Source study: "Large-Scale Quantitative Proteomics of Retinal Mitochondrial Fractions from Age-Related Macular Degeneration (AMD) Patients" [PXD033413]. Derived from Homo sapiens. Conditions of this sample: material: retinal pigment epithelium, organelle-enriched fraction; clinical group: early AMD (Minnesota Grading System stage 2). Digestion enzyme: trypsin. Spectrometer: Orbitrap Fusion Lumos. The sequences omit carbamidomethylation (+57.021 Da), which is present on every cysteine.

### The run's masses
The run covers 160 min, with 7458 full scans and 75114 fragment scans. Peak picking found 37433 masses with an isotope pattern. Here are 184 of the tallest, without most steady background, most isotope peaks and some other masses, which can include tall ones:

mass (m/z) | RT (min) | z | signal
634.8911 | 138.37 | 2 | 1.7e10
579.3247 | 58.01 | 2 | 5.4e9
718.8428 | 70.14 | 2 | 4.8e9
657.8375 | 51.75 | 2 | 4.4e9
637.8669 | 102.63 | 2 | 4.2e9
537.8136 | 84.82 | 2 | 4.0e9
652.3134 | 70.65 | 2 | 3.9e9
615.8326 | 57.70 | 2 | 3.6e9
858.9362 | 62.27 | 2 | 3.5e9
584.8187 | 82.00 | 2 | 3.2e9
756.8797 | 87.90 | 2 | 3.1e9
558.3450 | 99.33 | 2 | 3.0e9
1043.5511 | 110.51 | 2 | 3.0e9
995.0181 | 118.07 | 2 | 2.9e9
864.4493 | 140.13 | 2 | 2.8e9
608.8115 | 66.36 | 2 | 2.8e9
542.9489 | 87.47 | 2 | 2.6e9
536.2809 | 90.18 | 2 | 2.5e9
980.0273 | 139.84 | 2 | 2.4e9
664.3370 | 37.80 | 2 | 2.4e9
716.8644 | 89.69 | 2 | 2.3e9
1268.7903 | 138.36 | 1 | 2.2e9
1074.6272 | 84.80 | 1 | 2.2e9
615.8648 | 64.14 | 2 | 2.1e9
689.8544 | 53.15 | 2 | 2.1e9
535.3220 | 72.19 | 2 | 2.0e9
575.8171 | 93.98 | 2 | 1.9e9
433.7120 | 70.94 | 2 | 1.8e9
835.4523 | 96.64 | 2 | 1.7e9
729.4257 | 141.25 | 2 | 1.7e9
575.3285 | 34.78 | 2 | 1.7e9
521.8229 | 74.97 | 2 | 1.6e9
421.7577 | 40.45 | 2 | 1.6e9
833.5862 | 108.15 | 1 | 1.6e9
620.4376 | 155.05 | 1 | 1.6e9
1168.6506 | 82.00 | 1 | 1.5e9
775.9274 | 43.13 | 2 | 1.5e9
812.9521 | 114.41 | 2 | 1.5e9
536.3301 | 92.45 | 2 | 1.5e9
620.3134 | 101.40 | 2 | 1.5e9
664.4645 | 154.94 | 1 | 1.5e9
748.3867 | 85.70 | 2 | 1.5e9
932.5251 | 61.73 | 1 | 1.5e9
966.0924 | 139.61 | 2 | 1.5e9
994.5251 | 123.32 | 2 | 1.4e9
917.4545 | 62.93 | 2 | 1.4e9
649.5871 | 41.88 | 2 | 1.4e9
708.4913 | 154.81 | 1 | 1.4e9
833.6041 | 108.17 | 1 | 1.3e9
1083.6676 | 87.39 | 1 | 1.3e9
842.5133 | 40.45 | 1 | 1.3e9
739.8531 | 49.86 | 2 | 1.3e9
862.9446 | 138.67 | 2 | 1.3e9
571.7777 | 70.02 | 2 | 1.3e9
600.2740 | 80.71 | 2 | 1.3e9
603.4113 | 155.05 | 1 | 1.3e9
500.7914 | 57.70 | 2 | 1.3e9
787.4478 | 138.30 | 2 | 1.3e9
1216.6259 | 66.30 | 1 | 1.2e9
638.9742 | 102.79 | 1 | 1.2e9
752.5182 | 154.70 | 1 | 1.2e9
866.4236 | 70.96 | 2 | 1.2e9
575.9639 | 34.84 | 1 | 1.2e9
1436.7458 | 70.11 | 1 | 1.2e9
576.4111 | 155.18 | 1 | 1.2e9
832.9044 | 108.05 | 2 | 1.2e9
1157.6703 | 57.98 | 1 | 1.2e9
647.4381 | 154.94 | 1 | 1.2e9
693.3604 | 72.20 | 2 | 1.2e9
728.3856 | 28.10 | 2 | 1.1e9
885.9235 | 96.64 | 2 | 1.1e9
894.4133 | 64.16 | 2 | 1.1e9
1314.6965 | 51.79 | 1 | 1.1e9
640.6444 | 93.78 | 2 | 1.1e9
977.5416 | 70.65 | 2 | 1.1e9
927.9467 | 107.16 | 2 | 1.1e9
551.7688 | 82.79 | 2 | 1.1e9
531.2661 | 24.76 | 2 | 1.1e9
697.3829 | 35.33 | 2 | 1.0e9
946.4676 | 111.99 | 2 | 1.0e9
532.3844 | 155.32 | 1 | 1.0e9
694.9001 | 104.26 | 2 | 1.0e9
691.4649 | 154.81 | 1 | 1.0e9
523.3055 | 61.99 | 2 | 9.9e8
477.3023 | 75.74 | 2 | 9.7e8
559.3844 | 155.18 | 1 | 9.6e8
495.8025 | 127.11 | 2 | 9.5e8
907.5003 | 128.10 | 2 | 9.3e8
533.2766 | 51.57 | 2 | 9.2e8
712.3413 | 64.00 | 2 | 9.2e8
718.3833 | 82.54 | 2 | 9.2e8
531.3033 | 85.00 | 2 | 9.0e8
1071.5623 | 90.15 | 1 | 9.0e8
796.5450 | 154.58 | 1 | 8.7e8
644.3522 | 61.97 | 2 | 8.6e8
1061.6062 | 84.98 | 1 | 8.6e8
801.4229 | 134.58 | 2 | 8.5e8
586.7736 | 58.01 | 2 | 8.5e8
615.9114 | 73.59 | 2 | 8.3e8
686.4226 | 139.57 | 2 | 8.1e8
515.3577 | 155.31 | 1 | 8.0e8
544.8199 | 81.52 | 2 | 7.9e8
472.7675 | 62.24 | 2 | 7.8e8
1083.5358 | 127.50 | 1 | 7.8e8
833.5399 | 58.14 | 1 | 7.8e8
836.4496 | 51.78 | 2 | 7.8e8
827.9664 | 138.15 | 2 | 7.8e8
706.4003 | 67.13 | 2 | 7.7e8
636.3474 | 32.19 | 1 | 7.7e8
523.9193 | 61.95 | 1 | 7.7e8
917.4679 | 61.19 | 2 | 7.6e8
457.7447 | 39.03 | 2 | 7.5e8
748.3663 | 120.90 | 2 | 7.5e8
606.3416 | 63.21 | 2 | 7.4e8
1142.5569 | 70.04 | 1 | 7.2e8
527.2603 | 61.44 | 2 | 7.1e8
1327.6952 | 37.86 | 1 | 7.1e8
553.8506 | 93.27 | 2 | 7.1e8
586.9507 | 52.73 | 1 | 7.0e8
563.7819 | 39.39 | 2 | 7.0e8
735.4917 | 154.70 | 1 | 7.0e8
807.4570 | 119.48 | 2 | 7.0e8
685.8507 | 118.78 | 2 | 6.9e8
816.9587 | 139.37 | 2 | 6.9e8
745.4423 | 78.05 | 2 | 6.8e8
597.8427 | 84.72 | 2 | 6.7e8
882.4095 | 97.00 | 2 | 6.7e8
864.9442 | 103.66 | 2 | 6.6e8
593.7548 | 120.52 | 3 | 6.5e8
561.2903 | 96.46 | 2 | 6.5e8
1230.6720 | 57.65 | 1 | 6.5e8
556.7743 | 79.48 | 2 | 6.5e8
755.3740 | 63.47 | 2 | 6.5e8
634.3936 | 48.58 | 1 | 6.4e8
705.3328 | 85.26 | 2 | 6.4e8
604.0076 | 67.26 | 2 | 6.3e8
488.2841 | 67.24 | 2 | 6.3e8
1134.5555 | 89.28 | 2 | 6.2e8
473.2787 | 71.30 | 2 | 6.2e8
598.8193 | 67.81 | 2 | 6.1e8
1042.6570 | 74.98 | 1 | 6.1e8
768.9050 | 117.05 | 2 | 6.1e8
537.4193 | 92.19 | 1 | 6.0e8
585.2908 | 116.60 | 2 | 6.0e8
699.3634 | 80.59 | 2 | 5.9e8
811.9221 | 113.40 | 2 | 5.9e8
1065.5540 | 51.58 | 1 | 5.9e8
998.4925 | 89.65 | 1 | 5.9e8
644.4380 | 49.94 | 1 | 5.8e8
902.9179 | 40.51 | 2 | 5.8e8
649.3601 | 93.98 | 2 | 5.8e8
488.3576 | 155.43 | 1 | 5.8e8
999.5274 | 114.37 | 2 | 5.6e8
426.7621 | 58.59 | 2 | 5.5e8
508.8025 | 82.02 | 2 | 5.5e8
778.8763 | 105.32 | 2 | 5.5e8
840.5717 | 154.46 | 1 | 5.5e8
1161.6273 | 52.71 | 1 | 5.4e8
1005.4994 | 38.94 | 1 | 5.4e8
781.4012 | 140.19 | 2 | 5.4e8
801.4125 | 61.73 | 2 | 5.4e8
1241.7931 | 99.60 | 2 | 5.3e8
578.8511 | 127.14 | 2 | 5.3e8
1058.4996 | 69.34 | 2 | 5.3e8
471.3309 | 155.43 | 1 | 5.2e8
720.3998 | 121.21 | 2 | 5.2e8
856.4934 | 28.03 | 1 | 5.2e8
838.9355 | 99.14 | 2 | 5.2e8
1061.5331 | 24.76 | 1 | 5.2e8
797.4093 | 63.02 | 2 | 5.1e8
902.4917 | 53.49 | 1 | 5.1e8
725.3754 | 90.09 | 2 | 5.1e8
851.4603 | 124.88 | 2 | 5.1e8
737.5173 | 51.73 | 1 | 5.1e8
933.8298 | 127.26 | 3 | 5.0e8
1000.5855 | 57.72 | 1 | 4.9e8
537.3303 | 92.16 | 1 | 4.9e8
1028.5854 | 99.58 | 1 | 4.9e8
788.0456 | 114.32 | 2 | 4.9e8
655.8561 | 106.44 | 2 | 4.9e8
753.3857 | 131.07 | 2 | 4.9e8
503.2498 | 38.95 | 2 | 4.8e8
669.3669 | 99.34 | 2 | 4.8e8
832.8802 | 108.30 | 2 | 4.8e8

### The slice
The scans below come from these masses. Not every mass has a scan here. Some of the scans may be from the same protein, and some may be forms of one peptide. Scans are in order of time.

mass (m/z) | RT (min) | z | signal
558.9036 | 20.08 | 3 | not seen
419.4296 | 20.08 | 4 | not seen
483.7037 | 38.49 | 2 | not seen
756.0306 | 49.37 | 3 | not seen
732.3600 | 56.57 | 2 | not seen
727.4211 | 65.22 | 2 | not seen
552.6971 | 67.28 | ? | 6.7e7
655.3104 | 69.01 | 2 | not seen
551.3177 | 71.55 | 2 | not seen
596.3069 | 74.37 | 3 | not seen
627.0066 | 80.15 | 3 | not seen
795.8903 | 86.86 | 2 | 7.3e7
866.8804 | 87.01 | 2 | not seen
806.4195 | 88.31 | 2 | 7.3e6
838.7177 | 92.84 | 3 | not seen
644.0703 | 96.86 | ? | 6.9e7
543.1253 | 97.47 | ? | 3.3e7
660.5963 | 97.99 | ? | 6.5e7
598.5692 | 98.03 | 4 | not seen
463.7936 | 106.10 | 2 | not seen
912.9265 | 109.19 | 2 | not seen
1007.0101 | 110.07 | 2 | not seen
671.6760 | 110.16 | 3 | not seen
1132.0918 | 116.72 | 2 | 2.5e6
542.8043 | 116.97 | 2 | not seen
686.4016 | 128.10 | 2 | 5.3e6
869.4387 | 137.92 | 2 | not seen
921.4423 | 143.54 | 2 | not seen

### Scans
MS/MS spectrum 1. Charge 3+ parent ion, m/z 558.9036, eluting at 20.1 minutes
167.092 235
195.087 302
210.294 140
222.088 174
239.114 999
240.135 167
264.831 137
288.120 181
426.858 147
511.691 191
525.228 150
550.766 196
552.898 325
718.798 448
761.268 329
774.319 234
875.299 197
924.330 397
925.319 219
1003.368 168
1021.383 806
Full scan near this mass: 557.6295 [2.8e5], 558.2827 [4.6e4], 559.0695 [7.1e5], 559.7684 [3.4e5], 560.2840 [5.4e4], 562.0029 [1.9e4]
Top candidate: THTGEKPYHCLDCG (highly likely)
From: Transcriptional repressor RHIT (ZNF205, O95201)
Fragment ions: y6 at 761.268, y7 at 924.330, y8 at 1021.383, y12++ at 718.798, b2 at 239.114, y8-H2O at 1003.368, precursor-H2O+++ at 552.898, TGE internal at 288.120

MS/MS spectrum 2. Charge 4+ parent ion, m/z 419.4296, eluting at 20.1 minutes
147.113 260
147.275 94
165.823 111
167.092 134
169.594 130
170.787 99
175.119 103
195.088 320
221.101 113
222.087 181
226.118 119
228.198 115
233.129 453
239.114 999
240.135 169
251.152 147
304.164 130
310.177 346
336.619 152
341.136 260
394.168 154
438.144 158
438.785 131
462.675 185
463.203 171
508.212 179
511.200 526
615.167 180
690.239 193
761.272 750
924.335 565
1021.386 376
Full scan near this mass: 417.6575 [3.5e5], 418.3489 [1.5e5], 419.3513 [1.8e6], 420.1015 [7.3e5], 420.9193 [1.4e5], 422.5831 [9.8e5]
Same neutral mass as scan 1, at another charge and at about the same time. Shared peaks include scan 1's b2, y6, y7 and y8.
Top candidate: THTGEKPYHCLDCG (highly likely)
From: Transcriptional repressor RHIT (ZNF205, O95201)
Fragment ions: y6 at 761.272, y7 at 924.335, y7++ at 462.675, y8 at 1021.386, y8++ at 511.200, y13++++ at 394.168, b2 at 239.114, b2-H2O at 221.101, b5-H2O at 508.212

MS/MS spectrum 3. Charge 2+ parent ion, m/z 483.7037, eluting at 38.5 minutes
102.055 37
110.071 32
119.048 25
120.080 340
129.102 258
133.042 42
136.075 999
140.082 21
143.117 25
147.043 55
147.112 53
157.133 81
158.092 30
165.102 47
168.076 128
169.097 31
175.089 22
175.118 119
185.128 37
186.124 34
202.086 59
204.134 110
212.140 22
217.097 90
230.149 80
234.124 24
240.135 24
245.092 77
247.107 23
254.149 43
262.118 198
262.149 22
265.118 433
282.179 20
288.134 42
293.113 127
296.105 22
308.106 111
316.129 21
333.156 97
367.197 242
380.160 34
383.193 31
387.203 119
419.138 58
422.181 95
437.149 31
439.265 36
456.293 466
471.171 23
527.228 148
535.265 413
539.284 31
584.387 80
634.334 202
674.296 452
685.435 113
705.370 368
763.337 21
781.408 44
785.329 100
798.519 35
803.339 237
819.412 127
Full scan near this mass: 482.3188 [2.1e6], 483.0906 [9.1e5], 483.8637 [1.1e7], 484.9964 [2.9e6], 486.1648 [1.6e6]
Top candidate: YEFCYGK (almost certain)
From: Endoplasmic reticulum lectin 1 (ERLEC1, Q96DZ1)
Fragment ions: y1 at 147.112, y2 at 204.134, y3 at 367.197, y4 at 527.228, y5 at 674.296, y6 at 803.339, b2 at 293.113, y1-H2O at 129.102, y2-H2O at 186.124, y6-H2O at 785.329, a2 at 265.118, FC internal at 308.106, EFC-H2O internal at 419.138, EFC internal at 437.149, FCY internal at 471.171, imm. E at 102.055, imm. F at 120.080, imm. C(cam) at 133.042, imm. Y at 136.075

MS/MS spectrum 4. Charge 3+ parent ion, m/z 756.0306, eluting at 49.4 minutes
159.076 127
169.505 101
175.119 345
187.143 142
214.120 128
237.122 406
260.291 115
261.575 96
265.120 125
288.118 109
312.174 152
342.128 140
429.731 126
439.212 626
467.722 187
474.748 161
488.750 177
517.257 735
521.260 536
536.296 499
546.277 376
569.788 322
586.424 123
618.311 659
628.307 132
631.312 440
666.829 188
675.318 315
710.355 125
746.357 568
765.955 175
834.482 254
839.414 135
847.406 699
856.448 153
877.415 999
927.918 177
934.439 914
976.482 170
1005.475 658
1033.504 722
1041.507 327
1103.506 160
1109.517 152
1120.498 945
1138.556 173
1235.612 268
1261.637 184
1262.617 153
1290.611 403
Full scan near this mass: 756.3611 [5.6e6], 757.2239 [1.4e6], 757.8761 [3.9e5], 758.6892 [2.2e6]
Top candidate: HRELPEDVGLDASTAESFHR (almost certain)
From: Spectrin beta chain, erythrocytic (SPTB, P11277)
Fragment ions: y1 at 175.119, y2 at 312.174, y4 at 546.277, y5 at 675.318, y6 at 746.357, y7 at 847.406, y8 at 934.439, y8++ at 467.722, y9 at 1005.475, y10 at 1120.498, y12 at 1290.611, b4 at 536.296, b7 at 877.415, b7++ at 439.212, b8 at 976.482, b8++ at 488.750, b9 at 1033.504, b9++ at 517.257, b11++ at 631.312, b12++ at 666.829, b13++ at 710.355, AS internal at 159.076, AES internal at 288.118, PED internal at 342.128

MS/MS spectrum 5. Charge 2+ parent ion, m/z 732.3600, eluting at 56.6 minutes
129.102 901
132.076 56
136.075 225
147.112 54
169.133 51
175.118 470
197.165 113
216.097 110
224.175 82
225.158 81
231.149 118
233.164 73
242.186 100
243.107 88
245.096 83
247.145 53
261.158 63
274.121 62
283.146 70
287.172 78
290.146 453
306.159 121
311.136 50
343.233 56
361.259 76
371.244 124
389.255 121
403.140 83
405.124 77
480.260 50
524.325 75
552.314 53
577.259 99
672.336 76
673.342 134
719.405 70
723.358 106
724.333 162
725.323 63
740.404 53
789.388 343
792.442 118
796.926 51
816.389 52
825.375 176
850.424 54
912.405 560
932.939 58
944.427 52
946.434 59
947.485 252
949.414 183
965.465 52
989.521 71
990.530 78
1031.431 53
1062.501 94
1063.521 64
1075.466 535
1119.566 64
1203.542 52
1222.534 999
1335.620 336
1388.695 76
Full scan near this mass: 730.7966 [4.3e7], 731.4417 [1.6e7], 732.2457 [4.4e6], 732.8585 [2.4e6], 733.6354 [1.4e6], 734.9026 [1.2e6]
Top candidate: KLFYSTFATDDR (almost certain)
From: Enoyl-CoA hydratase, mitochondrial (ECHS1, P30084)
Fragment ions: y1 at 175.118, y2 at 290.146, y5 at 577.259, y6 at 724.333, y7 at 825.375, y8 at 912.405, y9 at 1075.466, y10 at 1222.534, y11 at 1335.620, b2 at 242.186, b3 at 389.255, b4 at 552.314, b6 at 740.404, b2-H2O at 224.175, b2-NH3 at 225.158, b3-H2O at 371.244, a3 at 361.259, a4 at 524.325, precursor-H2O++ at 723.358, LF-CO internal at 233.164, LF internal at 261.158, imm. Y at 136.075

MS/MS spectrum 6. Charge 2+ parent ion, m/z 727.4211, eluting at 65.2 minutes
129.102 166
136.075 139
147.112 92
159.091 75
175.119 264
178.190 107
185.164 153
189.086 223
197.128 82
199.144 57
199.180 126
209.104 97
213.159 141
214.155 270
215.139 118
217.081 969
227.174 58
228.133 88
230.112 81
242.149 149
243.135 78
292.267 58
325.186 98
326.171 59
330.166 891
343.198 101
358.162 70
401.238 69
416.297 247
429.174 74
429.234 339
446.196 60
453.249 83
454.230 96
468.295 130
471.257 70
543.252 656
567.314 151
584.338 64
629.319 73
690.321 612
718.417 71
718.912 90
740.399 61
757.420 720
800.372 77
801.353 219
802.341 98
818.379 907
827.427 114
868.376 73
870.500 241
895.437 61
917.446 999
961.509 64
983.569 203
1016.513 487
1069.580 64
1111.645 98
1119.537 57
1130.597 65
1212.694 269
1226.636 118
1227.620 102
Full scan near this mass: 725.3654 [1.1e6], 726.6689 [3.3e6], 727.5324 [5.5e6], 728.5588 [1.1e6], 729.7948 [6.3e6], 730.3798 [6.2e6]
Top candidate: QITQLLPEDLRK (almost certain)
From: 5'-deoxynucleotidase HDDC2 (HDDC2, Q7Z4H3)
Fragment ions: y1 at 147.112, y3 at 416.297, y6 at 757.420, y7 at 870.500, y9 at 1111.645, y10 at 1212.694, b2 at 242.149, b3 at 343.198, b4 at 471.257, b5 at 584.338, y1-H2O at 129.102, y6-NH3 at 740.399, b3-H2O at 325.186, b3-NH3 at 326.171, b4-H2O at 453.249, b4-NH3 at 454.230, b5-NH3 at 567.314, a2 at 214.155, precursor-H2O++ at 718.417, precursor-NH3++ at 718.912, EDL internal at 358.162

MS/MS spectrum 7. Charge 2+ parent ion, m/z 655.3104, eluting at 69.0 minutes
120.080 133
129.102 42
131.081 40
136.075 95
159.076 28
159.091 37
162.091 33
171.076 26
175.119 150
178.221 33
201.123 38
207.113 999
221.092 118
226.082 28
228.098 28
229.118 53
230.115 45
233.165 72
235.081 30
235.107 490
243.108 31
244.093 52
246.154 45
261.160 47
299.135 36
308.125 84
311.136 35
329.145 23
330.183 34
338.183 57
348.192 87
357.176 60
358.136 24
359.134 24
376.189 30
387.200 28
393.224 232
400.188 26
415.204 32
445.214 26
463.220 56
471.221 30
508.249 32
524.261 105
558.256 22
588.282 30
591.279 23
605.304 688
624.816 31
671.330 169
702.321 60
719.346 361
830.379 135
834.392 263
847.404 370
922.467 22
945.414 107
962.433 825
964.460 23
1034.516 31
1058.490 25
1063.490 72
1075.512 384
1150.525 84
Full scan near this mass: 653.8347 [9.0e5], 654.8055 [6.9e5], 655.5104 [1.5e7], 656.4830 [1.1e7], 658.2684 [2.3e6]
Top candidate: SFLDQNPDFAR (almost certain)
From: Rod cGMP-specific 3',5'-cyclic phosphodiesterase subunit beta (PDE6B, P35913)
Fragment ions: y1 at 175.119, y2 at 246.154, y3 at 393.224, y4 at 508.249, y5 at 605.304, y6 at 719.346, y7 at 847.404, y8 at 962.433, y9 at 1075.512, b2 at 235.107, b3 at 348.192, b4 at 463.220, b5 at 591.279, y5-NH3 at 588.282, y6-NH3 at 702.321, y7-NH3 at 830.379, y7-H2O++ at 415.204, y8-NH3 at 945.414, y9-NH3 at 1058.490, b3-H2O at 330.183, a2 at 207.113, LD-CO internal at 201.123, LD internal at 229.118, FL-CO internal at 233.165, QN internal at 243.108, DQ internal at 244.093, FL internal at 261.160, LDQ internal at 357.176, DQN internal at 358.136, FLD internal at 376.189, LDQN internal at 471.221, imm. F at 120.080
Further peaks fit a co-eluting peptide: ASSTQYFWYR [z=2] - b2 at 159.076, y2 at 338.183, y3 at 524.261, y4 at 671.330, y5 at 834.392, y8 at 1150.525

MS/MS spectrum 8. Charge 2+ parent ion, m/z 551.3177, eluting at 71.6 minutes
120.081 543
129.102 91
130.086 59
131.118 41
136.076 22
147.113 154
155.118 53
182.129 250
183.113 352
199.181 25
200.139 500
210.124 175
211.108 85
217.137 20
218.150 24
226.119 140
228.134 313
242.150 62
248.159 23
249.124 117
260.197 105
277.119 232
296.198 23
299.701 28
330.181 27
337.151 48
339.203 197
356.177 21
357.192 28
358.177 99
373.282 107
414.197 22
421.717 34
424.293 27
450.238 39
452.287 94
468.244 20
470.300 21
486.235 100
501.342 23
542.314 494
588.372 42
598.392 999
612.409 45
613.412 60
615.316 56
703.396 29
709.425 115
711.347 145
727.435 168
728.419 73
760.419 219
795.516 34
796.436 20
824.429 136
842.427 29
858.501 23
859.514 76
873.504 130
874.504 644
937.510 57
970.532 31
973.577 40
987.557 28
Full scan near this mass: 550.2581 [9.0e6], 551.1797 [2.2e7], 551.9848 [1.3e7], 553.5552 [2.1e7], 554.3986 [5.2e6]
Top candidate: QVFEPQLLK (almost certain)
From: Cytochrome P450 7B1 (CYP7B1, O75881)
Fragment ions: y1 at 147.113, y2 at 260.197, y3 at 373.282, y4 at 501.342, y5 at 598.392, y5++ at 299.701, y6 at 727.435, y7 at 874.504, y8 at 973.577, b2 at 228.134, y1-H2O at 129.102, y1-NH3 at 130.086, y6-H2O at 709.425, b2-H2O at 210.124, b2-NH3 at 211.108, b3-H2O at 357.192, b3-NH3 at 358.177, b4-H2O at 486.235, b6-H2O at 711.347, b7-H2O at 824.429, b8-H2O at 937.510, a2 at 200.139, precursor-H2O++ at 542.314, PQ internal at 226.119, QL internal at 242.150, FE-CO internal at 249.124, FE internal at 277.119, PQL internal at 339.203, PQLL internal at 452.287, EPQL internal at 468.244, imm. F at 120.081
Further peaks fit a co-eluting peptide: LNIGDLQVTK [z=2] - y2 at 248.159, y5 at 588.372, y6 at 703.396, y7 at 760.419, y8 at 873.504

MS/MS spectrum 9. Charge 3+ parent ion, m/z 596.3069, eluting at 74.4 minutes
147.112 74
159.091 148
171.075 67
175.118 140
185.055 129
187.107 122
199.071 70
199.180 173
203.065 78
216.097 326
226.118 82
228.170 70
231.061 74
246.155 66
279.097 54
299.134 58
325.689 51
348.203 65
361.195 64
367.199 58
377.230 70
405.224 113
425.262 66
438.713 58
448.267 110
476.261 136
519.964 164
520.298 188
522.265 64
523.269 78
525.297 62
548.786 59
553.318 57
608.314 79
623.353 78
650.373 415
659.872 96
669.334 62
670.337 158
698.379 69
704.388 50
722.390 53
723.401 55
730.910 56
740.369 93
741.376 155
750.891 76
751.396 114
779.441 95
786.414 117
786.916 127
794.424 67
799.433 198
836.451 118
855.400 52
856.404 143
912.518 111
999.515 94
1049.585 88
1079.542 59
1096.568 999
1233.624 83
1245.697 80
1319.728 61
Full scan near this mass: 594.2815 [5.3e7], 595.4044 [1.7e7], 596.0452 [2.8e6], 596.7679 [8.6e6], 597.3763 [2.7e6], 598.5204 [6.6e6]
Top candidate: TNAGPLHPYWPQHLR (almost certain)
From: 3-beta-hydroxysteroid-Delta(8),Delta(7)-isomerase (EBP, Q15125)
Fragment ions: y1 at 175.118, y3 at 425.262, y4 at 553.318, y5 at 650.373, y5++ at 325.689, y6 at 836.451, y7 at 999.515, y8 at 1096.568, y8++ at 548.786, y9 at 1233.624, y11++ at 722.390, y12++ at 750.891, y13++ at 786.414, b2 at 216.097, y8-NH3 at 1079.542, b2-NH3 at 199.071, PQ internal at 226.118, PLH internal at 348.203, GPLH internal at 405.224, PQHL internal at 476.261, PLHPY internal at 608.314, imm. W at 159.091, y12++ iso1 at 751.396, y13++ iso1 at 786.916

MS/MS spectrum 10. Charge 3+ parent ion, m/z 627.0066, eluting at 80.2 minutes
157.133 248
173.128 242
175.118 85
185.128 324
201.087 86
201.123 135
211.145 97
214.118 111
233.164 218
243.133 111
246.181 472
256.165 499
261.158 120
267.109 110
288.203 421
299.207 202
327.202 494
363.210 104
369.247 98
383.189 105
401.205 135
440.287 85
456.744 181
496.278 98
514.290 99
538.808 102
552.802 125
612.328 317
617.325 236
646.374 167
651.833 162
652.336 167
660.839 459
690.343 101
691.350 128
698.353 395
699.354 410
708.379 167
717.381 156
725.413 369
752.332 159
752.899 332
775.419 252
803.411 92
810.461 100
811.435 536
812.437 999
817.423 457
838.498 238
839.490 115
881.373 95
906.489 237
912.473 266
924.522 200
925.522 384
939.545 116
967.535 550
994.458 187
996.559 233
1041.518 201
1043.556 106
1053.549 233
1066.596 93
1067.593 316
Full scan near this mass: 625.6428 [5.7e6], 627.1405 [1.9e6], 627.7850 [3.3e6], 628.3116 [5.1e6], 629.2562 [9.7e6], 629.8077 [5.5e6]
Top candidate: MRLPNLLEHESLAEVK (almost certain)
From: Secreted frizzled-related protein 5 (SFRP5, Q5T4F7)
Fragment ions: y2 at 246.181, y6 at 646.374, y7 at 775.419, y8 at 912.473, y8++ at 456.744, y9 at 1041.518, b3++ at 201.123, b5 at 612.328, b6 at 725.413, b6++ at 363.210, b7 at 838.498, b8 at 967.535, b9++ at 552.802, b10++ at 617.325, b11++ at 660.839, b12++ at 717.381, b13++ at 752.899, b14++ at 817.423, b6-NH3 at 708.379, b11-H2O++ at 651.833, a8 at 939.545, ESLA internal at 401.205, b11-H2O++ iso1 at 652.336

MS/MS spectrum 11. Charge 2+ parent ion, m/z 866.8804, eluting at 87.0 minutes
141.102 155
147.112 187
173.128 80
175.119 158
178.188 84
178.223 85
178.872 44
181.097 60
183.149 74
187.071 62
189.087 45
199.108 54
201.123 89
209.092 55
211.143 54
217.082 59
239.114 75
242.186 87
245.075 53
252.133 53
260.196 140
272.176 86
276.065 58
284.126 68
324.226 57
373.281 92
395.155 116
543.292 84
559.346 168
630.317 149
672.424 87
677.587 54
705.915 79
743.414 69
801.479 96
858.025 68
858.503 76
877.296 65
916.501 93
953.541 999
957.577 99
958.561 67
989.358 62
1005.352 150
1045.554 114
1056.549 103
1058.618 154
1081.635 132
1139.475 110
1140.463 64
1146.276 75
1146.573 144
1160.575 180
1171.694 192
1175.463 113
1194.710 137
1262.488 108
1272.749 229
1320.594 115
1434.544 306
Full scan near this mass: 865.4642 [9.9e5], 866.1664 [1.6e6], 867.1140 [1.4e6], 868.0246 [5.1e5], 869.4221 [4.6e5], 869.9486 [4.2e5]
Top candidate: EPADCDEDELGEILK (almost certain)
From: Rod cGMP-specific 3',5'-cyclic phosphodiesterase subunit beta (PDE6B, P35913)
Fragment ions: y1 at 147.112, y2 at 260.196, y3 at 373.281, y5 at 559.346, y6 at 672.424, y7 at 801.479, y8 at 916.501, y9 at 1045.554, y10 at 1160.575, y11 at 1320.594, y2-H2O at 242.186, b2-H2O at 209.092, b4-H2O at 395.155, a2 at 199.108, PAD internal at 284.126
Further peaks fit a co-eluting peptide: LPLHTLTSSTPVVLVR [z=2] - y1 at 175.119, b2 at 211.143, b3 at 324.226, y9 at 957.577, y10 at 1058.618, y12 at 1272.749

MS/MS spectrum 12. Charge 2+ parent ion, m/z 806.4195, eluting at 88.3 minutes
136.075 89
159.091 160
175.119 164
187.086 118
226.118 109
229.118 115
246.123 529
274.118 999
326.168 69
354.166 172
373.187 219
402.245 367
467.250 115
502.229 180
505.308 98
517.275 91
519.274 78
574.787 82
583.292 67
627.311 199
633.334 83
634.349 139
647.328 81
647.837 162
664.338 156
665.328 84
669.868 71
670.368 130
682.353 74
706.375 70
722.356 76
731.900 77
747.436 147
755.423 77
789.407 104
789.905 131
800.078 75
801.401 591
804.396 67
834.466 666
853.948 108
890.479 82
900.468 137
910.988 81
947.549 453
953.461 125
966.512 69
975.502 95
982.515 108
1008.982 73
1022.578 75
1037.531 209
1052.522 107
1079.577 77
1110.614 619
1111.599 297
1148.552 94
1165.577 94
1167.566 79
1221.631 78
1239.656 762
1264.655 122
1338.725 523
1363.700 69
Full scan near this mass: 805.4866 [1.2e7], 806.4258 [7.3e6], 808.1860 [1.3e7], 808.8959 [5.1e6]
Top candidate: SWVEYLSLETTRK (almost certain)
From: Rod cGMP-specific 3',5'-cyclic phosphodiesterase subunit beta (PDE6B, P35913)
Fragment ions: y4 at 505.308, y5 at 634.349, y6 at 747.436, y7 at 834.466, y8 at 947.549, y9 at 1110.614, y10 at 1239.656, y11 at 1338.725, y11++ at 669.868, b2 at 274.118, b3 at 373.187, b4 at 502.229, a2 at 246.123, VE internal at 229.118, imm. Y at 136.075, imm. W at 159.091

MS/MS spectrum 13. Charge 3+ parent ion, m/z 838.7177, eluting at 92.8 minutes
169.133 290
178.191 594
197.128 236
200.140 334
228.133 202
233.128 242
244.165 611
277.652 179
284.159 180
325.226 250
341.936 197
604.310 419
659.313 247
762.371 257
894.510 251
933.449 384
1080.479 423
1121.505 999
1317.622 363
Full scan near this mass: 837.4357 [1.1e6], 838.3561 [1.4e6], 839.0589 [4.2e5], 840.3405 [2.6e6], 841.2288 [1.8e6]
Top candidate: NIEGQMTPYYPVGMGNGTPCSLK (highly likely)
From: Endoplasmic reticulum lectin 1 (ERLEC1, Q96DZ1)
Fragment ions: y5 at 604.310, y7 at 762.371, y9 at 933.449, y11 at 1121.505, y13 at 1317.622, y13++ at 659.313, b2 at 228.133, a2 at 200.140, PV-CO internal at 169.133, PV internal at 197.128

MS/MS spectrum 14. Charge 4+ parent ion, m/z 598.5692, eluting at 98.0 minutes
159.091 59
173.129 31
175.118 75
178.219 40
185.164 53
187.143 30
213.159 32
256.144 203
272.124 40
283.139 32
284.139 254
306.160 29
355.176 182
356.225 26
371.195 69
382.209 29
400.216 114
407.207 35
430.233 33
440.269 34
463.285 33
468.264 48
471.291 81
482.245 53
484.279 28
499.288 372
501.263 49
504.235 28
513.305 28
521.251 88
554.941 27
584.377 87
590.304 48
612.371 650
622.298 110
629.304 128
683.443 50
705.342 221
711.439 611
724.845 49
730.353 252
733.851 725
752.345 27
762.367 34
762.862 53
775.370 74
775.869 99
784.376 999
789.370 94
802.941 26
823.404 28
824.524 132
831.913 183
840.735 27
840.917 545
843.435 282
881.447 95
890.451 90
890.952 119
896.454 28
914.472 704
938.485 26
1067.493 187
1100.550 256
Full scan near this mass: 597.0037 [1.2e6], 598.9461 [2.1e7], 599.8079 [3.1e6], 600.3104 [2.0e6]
Top candidate: KGDVVIVLTGWRPGSGFTNTMR (almost certain)
From: Pyruvate kinase PKM (PKM, P14618)
Fragment ions: y1 at 175.118, y2 at 306.160, y3 at 407.207, y4 at 521.251, y5 at 622.298, y10 at 1067.493, y12++ at 705.342, y13++ at 733.851, y14++ at 784.376, y15++ at 840.917, y16++ at 890.451, b4 at 400.216, b5 at 499.288, b6 at 612.371, b7 at 711.439, b7++ at 356.225, b8 at 824.524, b9++ at 463.285, y6-NH3 at 752.345, y13-H2O++ at 724.845, y14-H2O++ at 775.370, y14-NH3++ at 775.869, y15-H2O++ at 831.913, y16-H2O++ at 881.447, y17-NH3++ at 938.485, b3-H2O at 283.139, b4-H2O at 382.209, a5 at 471.291, a6 at 584.377, a7 at 683.443, VI-CO internal at 185.164, VI internal at 213.159, GDV internal at 272.124, GDVV internal at 371.195, imm. W at 159.091, y16++ iso1 at 890.952

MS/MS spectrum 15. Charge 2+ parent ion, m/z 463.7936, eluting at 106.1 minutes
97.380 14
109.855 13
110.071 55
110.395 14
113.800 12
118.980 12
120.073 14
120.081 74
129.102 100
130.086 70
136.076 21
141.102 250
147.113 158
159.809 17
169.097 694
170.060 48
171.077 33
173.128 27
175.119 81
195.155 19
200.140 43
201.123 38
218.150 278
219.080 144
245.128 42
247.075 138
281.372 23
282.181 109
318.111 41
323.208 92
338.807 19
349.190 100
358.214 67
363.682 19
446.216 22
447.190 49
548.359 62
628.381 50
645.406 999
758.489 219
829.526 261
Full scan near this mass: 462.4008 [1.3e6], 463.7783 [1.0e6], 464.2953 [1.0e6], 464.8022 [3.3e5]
Top candidate: PALPFILR (almost certain)
From: E3 ubiquitin-protein ligase UBR4 (UBR4, Q5T4S7)
Fragment ions: y1 at 175.119, y4 at 548.359, y5 at 645.406, y5++ at 323.208, y6 at 758.489, y7 at 829.526, b2 at 169.097, b3 at 282.181, y5-NH3 at 628.381, a2 at 141.102, PF internal at 245.128, LPF internal at 358.214, imm. F at 120.081

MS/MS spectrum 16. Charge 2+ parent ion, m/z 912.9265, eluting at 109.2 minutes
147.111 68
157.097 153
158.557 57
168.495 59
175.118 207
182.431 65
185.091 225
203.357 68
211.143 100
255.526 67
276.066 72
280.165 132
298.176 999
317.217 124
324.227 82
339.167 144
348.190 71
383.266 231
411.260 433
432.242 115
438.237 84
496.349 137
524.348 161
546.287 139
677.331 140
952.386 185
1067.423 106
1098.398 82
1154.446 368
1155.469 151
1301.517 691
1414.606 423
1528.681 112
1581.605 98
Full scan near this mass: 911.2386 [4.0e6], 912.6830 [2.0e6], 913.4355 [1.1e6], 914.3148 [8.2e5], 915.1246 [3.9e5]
Top candidate: SPLIIFSDCDMNN(deam)AVK (highly likely)
From: 4-trimethylaminobutyraldehyde dehydrogenase (ALDH9A1, P49189)
Fragment ions: y1 at 147.111, y3 at 317.217, y4 at 432.242, y5 at 546.287, y6 at 677.331, y8 at 952.386, y9 at 1067.423, y10 at 1154.446, y11 at 1301.517, y12 at 1414.606, b2 at 185.091, b3 at 298.176, b4 at 411.260, b5 at 524.348, b3-H2O at 280.165, a2 at 157.097, a4 at 383.266, a5 at 496.349, PL internal at 211.143, DC internal at 276.066, PLI internal at 324.227, IFS internal at 348.190

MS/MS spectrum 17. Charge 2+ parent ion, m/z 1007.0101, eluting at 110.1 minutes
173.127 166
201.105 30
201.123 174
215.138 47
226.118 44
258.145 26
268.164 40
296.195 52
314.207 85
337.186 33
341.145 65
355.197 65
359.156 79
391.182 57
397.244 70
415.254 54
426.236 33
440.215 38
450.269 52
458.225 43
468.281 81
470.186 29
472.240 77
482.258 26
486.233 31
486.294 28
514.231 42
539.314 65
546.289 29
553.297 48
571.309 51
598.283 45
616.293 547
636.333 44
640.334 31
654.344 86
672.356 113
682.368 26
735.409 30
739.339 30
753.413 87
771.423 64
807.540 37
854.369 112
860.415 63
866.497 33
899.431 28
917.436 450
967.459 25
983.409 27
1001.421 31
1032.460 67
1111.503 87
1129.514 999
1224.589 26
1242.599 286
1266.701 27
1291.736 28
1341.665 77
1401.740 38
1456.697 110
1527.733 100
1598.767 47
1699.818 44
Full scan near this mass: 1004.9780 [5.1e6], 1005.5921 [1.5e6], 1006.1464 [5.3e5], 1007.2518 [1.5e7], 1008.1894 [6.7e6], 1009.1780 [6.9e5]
Top candidate: TVLTAADVLPDGPFPQDEK (almost certain)
From: Coiled-coil domain-containing protein 134 (CCDC134, Q9H6E4)
Fragment ions: y3 at 391.182, y5 at 616.293, y7 at 860.415, y8 at 917.436, y9 at 1032.460, y10 at 1129.514, y11 at 1242.599, y12 at 1341.665, y13 at 1456.697, y14 at 1527.733, y15 at 1598.767, y16 at 1699.818, b2 at 201.123, b3 at 314.207, b4 at 415.254, b5 at 486.294, b7 at 672.356, b8 at 771.423, y2-H2O at 258.145, y5-H2O at 598.283, y8-H2O at 899.431, y10-H2O at 1111.503, y11-H2O at 1224.589, b3-H2O at 296.195, b4-H2O at 397.244, b5-H2O at 468.281, b6-H2O at 539.314, b7-H2O at 654.344, b8-H2O at 753.413, b9-H2O at 866.497, a2 at 173.127, LT internal at 215.138, PQ internal at 226.118, PQD internal at 341.145, TAAD internal at 359.156, PQDE internal at 470.186, PDGPF internal at 514.231

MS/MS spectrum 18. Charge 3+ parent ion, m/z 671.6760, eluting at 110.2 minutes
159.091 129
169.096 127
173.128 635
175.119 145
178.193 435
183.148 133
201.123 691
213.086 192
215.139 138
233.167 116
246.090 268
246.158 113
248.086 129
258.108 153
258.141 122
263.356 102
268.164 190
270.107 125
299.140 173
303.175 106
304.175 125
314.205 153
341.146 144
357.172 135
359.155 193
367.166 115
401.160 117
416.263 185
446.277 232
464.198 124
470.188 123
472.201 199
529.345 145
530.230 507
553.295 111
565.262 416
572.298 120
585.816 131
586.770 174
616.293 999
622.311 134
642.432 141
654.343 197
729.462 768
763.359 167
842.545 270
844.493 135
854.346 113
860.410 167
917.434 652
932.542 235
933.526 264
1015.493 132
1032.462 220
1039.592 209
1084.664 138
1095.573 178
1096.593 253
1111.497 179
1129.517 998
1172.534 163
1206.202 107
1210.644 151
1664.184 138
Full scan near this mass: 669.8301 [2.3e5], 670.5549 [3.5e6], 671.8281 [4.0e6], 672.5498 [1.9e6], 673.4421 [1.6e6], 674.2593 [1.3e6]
Same neutral mass as scan 17, in a different charge state and at about the same time. The peaks in common include that scan's b2, b3, y5, y7, y8, y9 and y10.
Top candidate: TVLTAADVLPDGPFPQDEK (highly likely)
From: Coiled-coil domain-containing protein 134 (CCDC134, Q9H6E4)
Fragment ions: y5 at 616.293, y6 at 763.359, y7 at 860.410, y8 at 917.434, y9 at 1032.462, y10 at 1129.517, y10++ at 565.262, b2 at 201.123, b3 at 314.205, b11 at 1096.593, y2-H2O at 258.141, y10-H2O at 1111.497, b7-H2O at 654.343, a2 at 173.128, AAD internal at 258.108, PDG internal at 270.107, PQD internal at 341.146, TAAD internal at 359.155, PQDE internal at 470.188

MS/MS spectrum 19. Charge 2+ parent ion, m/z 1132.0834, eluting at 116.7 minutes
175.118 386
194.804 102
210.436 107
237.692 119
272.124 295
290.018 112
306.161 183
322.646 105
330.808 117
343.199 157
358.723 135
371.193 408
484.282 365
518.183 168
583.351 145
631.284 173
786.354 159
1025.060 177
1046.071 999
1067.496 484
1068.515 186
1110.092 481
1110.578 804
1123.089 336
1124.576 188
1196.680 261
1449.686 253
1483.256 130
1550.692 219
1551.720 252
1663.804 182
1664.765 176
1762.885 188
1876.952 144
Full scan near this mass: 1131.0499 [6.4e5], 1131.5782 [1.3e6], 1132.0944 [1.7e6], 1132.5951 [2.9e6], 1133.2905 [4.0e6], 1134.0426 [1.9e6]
Relative to scan 14, this peptide measures about 128.10 Da lighter. The peaks in common include that scan's y1, y2 and y10. Shifted by that mass: that scan's b4 to 272.124 (b3 here), b5 to 371.193 (b4 here), b6 to 484.282 (b5 here), b7 to 583.351 (b6 here).
Top candidate: GDVVIVLTGWRPGSGFTNTMR (highly likely)
From: Pyruvate kinase PKM (PKM, P14618)
Fragment ions: y1 at 175.118, y2 at 306.161, y10 at 1067.496, y19++ at 1046.071, b3 at 272.124, b4 at 371.193, b5 at 484.282, b6 at 583.351, b11 at 1196.680, y13-NH3 at 1449.686, y14-NH3 at 1550.692, y15-NH3 at 1663.804, y16-NH3 at 1762.885, a4 at 343.199, precursor-H2O++ at 1123.089

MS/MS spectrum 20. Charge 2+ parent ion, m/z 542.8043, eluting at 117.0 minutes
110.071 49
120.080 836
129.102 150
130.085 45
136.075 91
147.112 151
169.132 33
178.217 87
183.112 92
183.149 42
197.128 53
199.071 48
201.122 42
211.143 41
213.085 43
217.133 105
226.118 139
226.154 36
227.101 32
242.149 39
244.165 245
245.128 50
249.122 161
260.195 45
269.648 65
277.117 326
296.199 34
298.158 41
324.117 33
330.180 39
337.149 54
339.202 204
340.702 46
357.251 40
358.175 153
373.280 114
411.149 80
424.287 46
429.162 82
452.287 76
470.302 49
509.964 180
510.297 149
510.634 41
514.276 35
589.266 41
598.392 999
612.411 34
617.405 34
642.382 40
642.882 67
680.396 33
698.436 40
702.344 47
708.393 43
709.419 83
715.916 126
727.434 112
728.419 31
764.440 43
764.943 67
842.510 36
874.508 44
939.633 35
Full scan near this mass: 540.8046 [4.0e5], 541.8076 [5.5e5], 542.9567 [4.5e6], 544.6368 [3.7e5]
Relative to scan 8, this peptide measures about 17.03 Da lighter. Recurring here: scan 8's y1, y2, y3, y5, y6 and y7.
Top candidate: (pyro)-QVFEPQLLK (almost certain)
From: Cytochrome P450 7B1 (CYP7B1, O75881)
Fragment ions: y1 at 147.112, y2 at 260.195, y3 at 373.280, y5 at 598.392, y6 at 727.434, y7 at 874.508, b3 at 358.175, y1-H2O at 129.102, y1-NH3 at 130.085, y6-H2O at 709.419, a2 at 183.112, a3 at 330.180, PQ internal at 226.118, EP internal at 227.101, QL internal at 242.149, FE-CO internal at 249.122, FE internal at 277.117, PQL internal at 339.202, PQLL internal at 452.287, imm. F at 120.080

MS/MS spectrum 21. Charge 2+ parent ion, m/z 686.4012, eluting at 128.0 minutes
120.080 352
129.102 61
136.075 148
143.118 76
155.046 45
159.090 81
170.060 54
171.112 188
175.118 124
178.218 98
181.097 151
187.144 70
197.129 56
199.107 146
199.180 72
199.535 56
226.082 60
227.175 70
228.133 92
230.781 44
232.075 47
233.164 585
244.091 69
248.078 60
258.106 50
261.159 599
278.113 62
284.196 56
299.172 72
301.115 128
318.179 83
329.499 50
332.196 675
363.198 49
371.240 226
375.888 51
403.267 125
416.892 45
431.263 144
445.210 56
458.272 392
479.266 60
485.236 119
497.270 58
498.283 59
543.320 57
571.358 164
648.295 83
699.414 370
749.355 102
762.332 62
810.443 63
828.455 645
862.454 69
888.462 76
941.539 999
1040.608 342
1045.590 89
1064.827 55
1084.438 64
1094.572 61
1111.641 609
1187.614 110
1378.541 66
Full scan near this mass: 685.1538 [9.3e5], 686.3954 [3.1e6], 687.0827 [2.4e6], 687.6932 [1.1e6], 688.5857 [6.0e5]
Top candidate: LFAVLEQLSPVR (almost certain)
From: WD repeat-containing protein WRAP73 (WRAP73, Q9P2S5)
Fragment ions: y1 at 175.118, y3 at 371.240, y4 at 458.272, y5 at 571.358, y6 at 699.414, y7 at 828.455, y8 at 941.539, y9 at 1040.608, y10 at 1111.641, b2 at 261.159, b3 at 332.196, b4 at 431.263, y7-H2O at 810.443, a2 at 233.164, a4 at 403.267, AV-CO internal at 143.118, AV internal at 171.112, PV internal at 197.129, EQ internal at 258.106, AVL internal at 284.196, FAV internal at 318.179, imm. F at 120.080

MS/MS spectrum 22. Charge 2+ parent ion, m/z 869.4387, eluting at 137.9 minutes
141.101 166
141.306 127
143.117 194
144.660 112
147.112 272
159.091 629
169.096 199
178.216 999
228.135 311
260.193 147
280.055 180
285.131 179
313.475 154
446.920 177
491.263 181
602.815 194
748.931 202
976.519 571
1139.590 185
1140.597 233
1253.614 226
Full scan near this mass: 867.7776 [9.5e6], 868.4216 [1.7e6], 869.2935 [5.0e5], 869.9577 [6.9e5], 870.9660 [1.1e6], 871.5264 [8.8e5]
Top candidate: GIGAWNYPFQIASWK (highly likely)
From: 4-trimethylaminobutyraldehyde dehydrogenase (ALDH9A1, P49189)
Fragment ions: y1 at 147.112, y4 at 491.263, y8 at 976.519, y9 at 1139.590, y10 at 1253.614, b3 at 228.135, a2 at 143.117, imm. W at 159.091, y9 iso1 at 1140.597

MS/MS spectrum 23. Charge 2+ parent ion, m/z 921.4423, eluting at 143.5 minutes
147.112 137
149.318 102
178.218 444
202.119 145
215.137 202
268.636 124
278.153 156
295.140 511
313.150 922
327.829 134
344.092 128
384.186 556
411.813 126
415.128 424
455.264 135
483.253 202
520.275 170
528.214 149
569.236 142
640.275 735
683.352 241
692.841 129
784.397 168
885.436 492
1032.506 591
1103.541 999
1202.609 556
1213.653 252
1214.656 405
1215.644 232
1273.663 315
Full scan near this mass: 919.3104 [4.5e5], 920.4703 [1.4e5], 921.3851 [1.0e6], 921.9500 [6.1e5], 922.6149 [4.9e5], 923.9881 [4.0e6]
Top candidate: CIPSQ(-nh3)AVAFTTYELMK (more likely than not)
From: Solute carrier family 25 member 16 (SLC25A16, P16260), if the peptide is right
Fragment ions: y1 at 147.112, y2 at 278.153, y4 at 520.275, y6 at 784.397, y7 at 885.436, y8 at 1032.506, y9 at 1103.541, y10 at 1202.609, y11 at 1273.663, y12++ at 692.841, b5 at 569.236, b6 at 640.275

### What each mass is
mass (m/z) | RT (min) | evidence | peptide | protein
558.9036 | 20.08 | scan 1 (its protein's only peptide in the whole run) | THTGEKPYHCLDCG | ZNF205 (rests on one peptide)
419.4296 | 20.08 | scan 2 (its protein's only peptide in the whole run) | THTGEKPYHCLDCG | ZNF205 (rests on one peptide)
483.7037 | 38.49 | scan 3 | YEFCYGK | ERLEC1
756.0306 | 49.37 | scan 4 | HRELPEDVGLDASTAESFHR | SPTB
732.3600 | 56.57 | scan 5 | KLFYSTFATDDR | ECHS1
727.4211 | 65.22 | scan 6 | QITQLLPEDLRK | HDDC2
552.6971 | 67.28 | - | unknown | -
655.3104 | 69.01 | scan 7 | SFLDQNPDFAR | PDE6B
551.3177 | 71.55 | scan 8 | QVFEPQLLK | CYP7B1
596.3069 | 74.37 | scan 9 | TNAGPLHPYWPQHLR | EBP
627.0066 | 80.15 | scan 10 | MRLPNLLEHESLAEVK | SFRP5
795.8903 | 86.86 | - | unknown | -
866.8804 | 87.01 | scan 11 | EPADCDEDELGEILK | PDE6B
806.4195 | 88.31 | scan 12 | SWVEYLSLETTRK | PDE6B
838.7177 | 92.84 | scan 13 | NIEGQMTPYYPVGMGNGTPCSLK | ERLEC1
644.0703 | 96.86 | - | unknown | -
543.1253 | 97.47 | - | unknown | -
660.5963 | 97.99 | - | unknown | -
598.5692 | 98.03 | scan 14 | KGDVVIVLTGWRPGSGFTNTMR | PKM
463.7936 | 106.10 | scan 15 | PALPFILR | UBR4
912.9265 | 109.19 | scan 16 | SPLIIFSDCDMNN(deam)AVK | ALDH9A1
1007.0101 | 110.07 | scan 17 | TVLTAADVLPDGPFPQDEK | CCDC134
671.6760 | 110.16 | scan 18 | TVLTAADVLPDGPFPQDEK | CCDC134
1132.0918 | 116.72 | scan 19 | GDVVIVLTGWRPGSGFTNTMR | PKM
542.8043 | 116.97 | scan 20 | (pyro)-QVFEPQLLK | CYP7B1
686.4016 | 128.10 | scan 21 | LFAVLEQLSPVR | WRAP73
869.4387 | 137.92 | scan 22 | GIGAWNYPFQIASWK | ALDH9A1
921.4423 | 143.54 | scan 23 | CIPSQ(-nh3)AVAFTTYELMK (uncertain) | SLC25A16, if the peptide is right

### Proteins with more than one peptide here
- Scans 3 and 13: 2 peptides of Endoplasmic reticulum lectin 1 (ERLEC1, Q96DZ1). These scans cover residues 180-202 and 354-360 of its 483 residues.
- Scans 7, 11 and 12: 3 peptides of Rod cGMP-specific 3',5'-cyclic phosphodiesterase subunit beta (PDE6B, P35913). These scans cover residues 10-20, 476-490 and 694-706 of its 854 residues.
- Scans 14 and 19: 2 peptides of Pyruvate kinase PKM (PKM, P14618). These scans cover residues 505-526 of its 531 residues.
- Scans 16 and 22: 2 peptides of 4-trimethylaminobutyraldehyde dehydrogenase (ALDH9A1, P49189). These scans cover residues 152-166 and 259-274 of its 494 residues.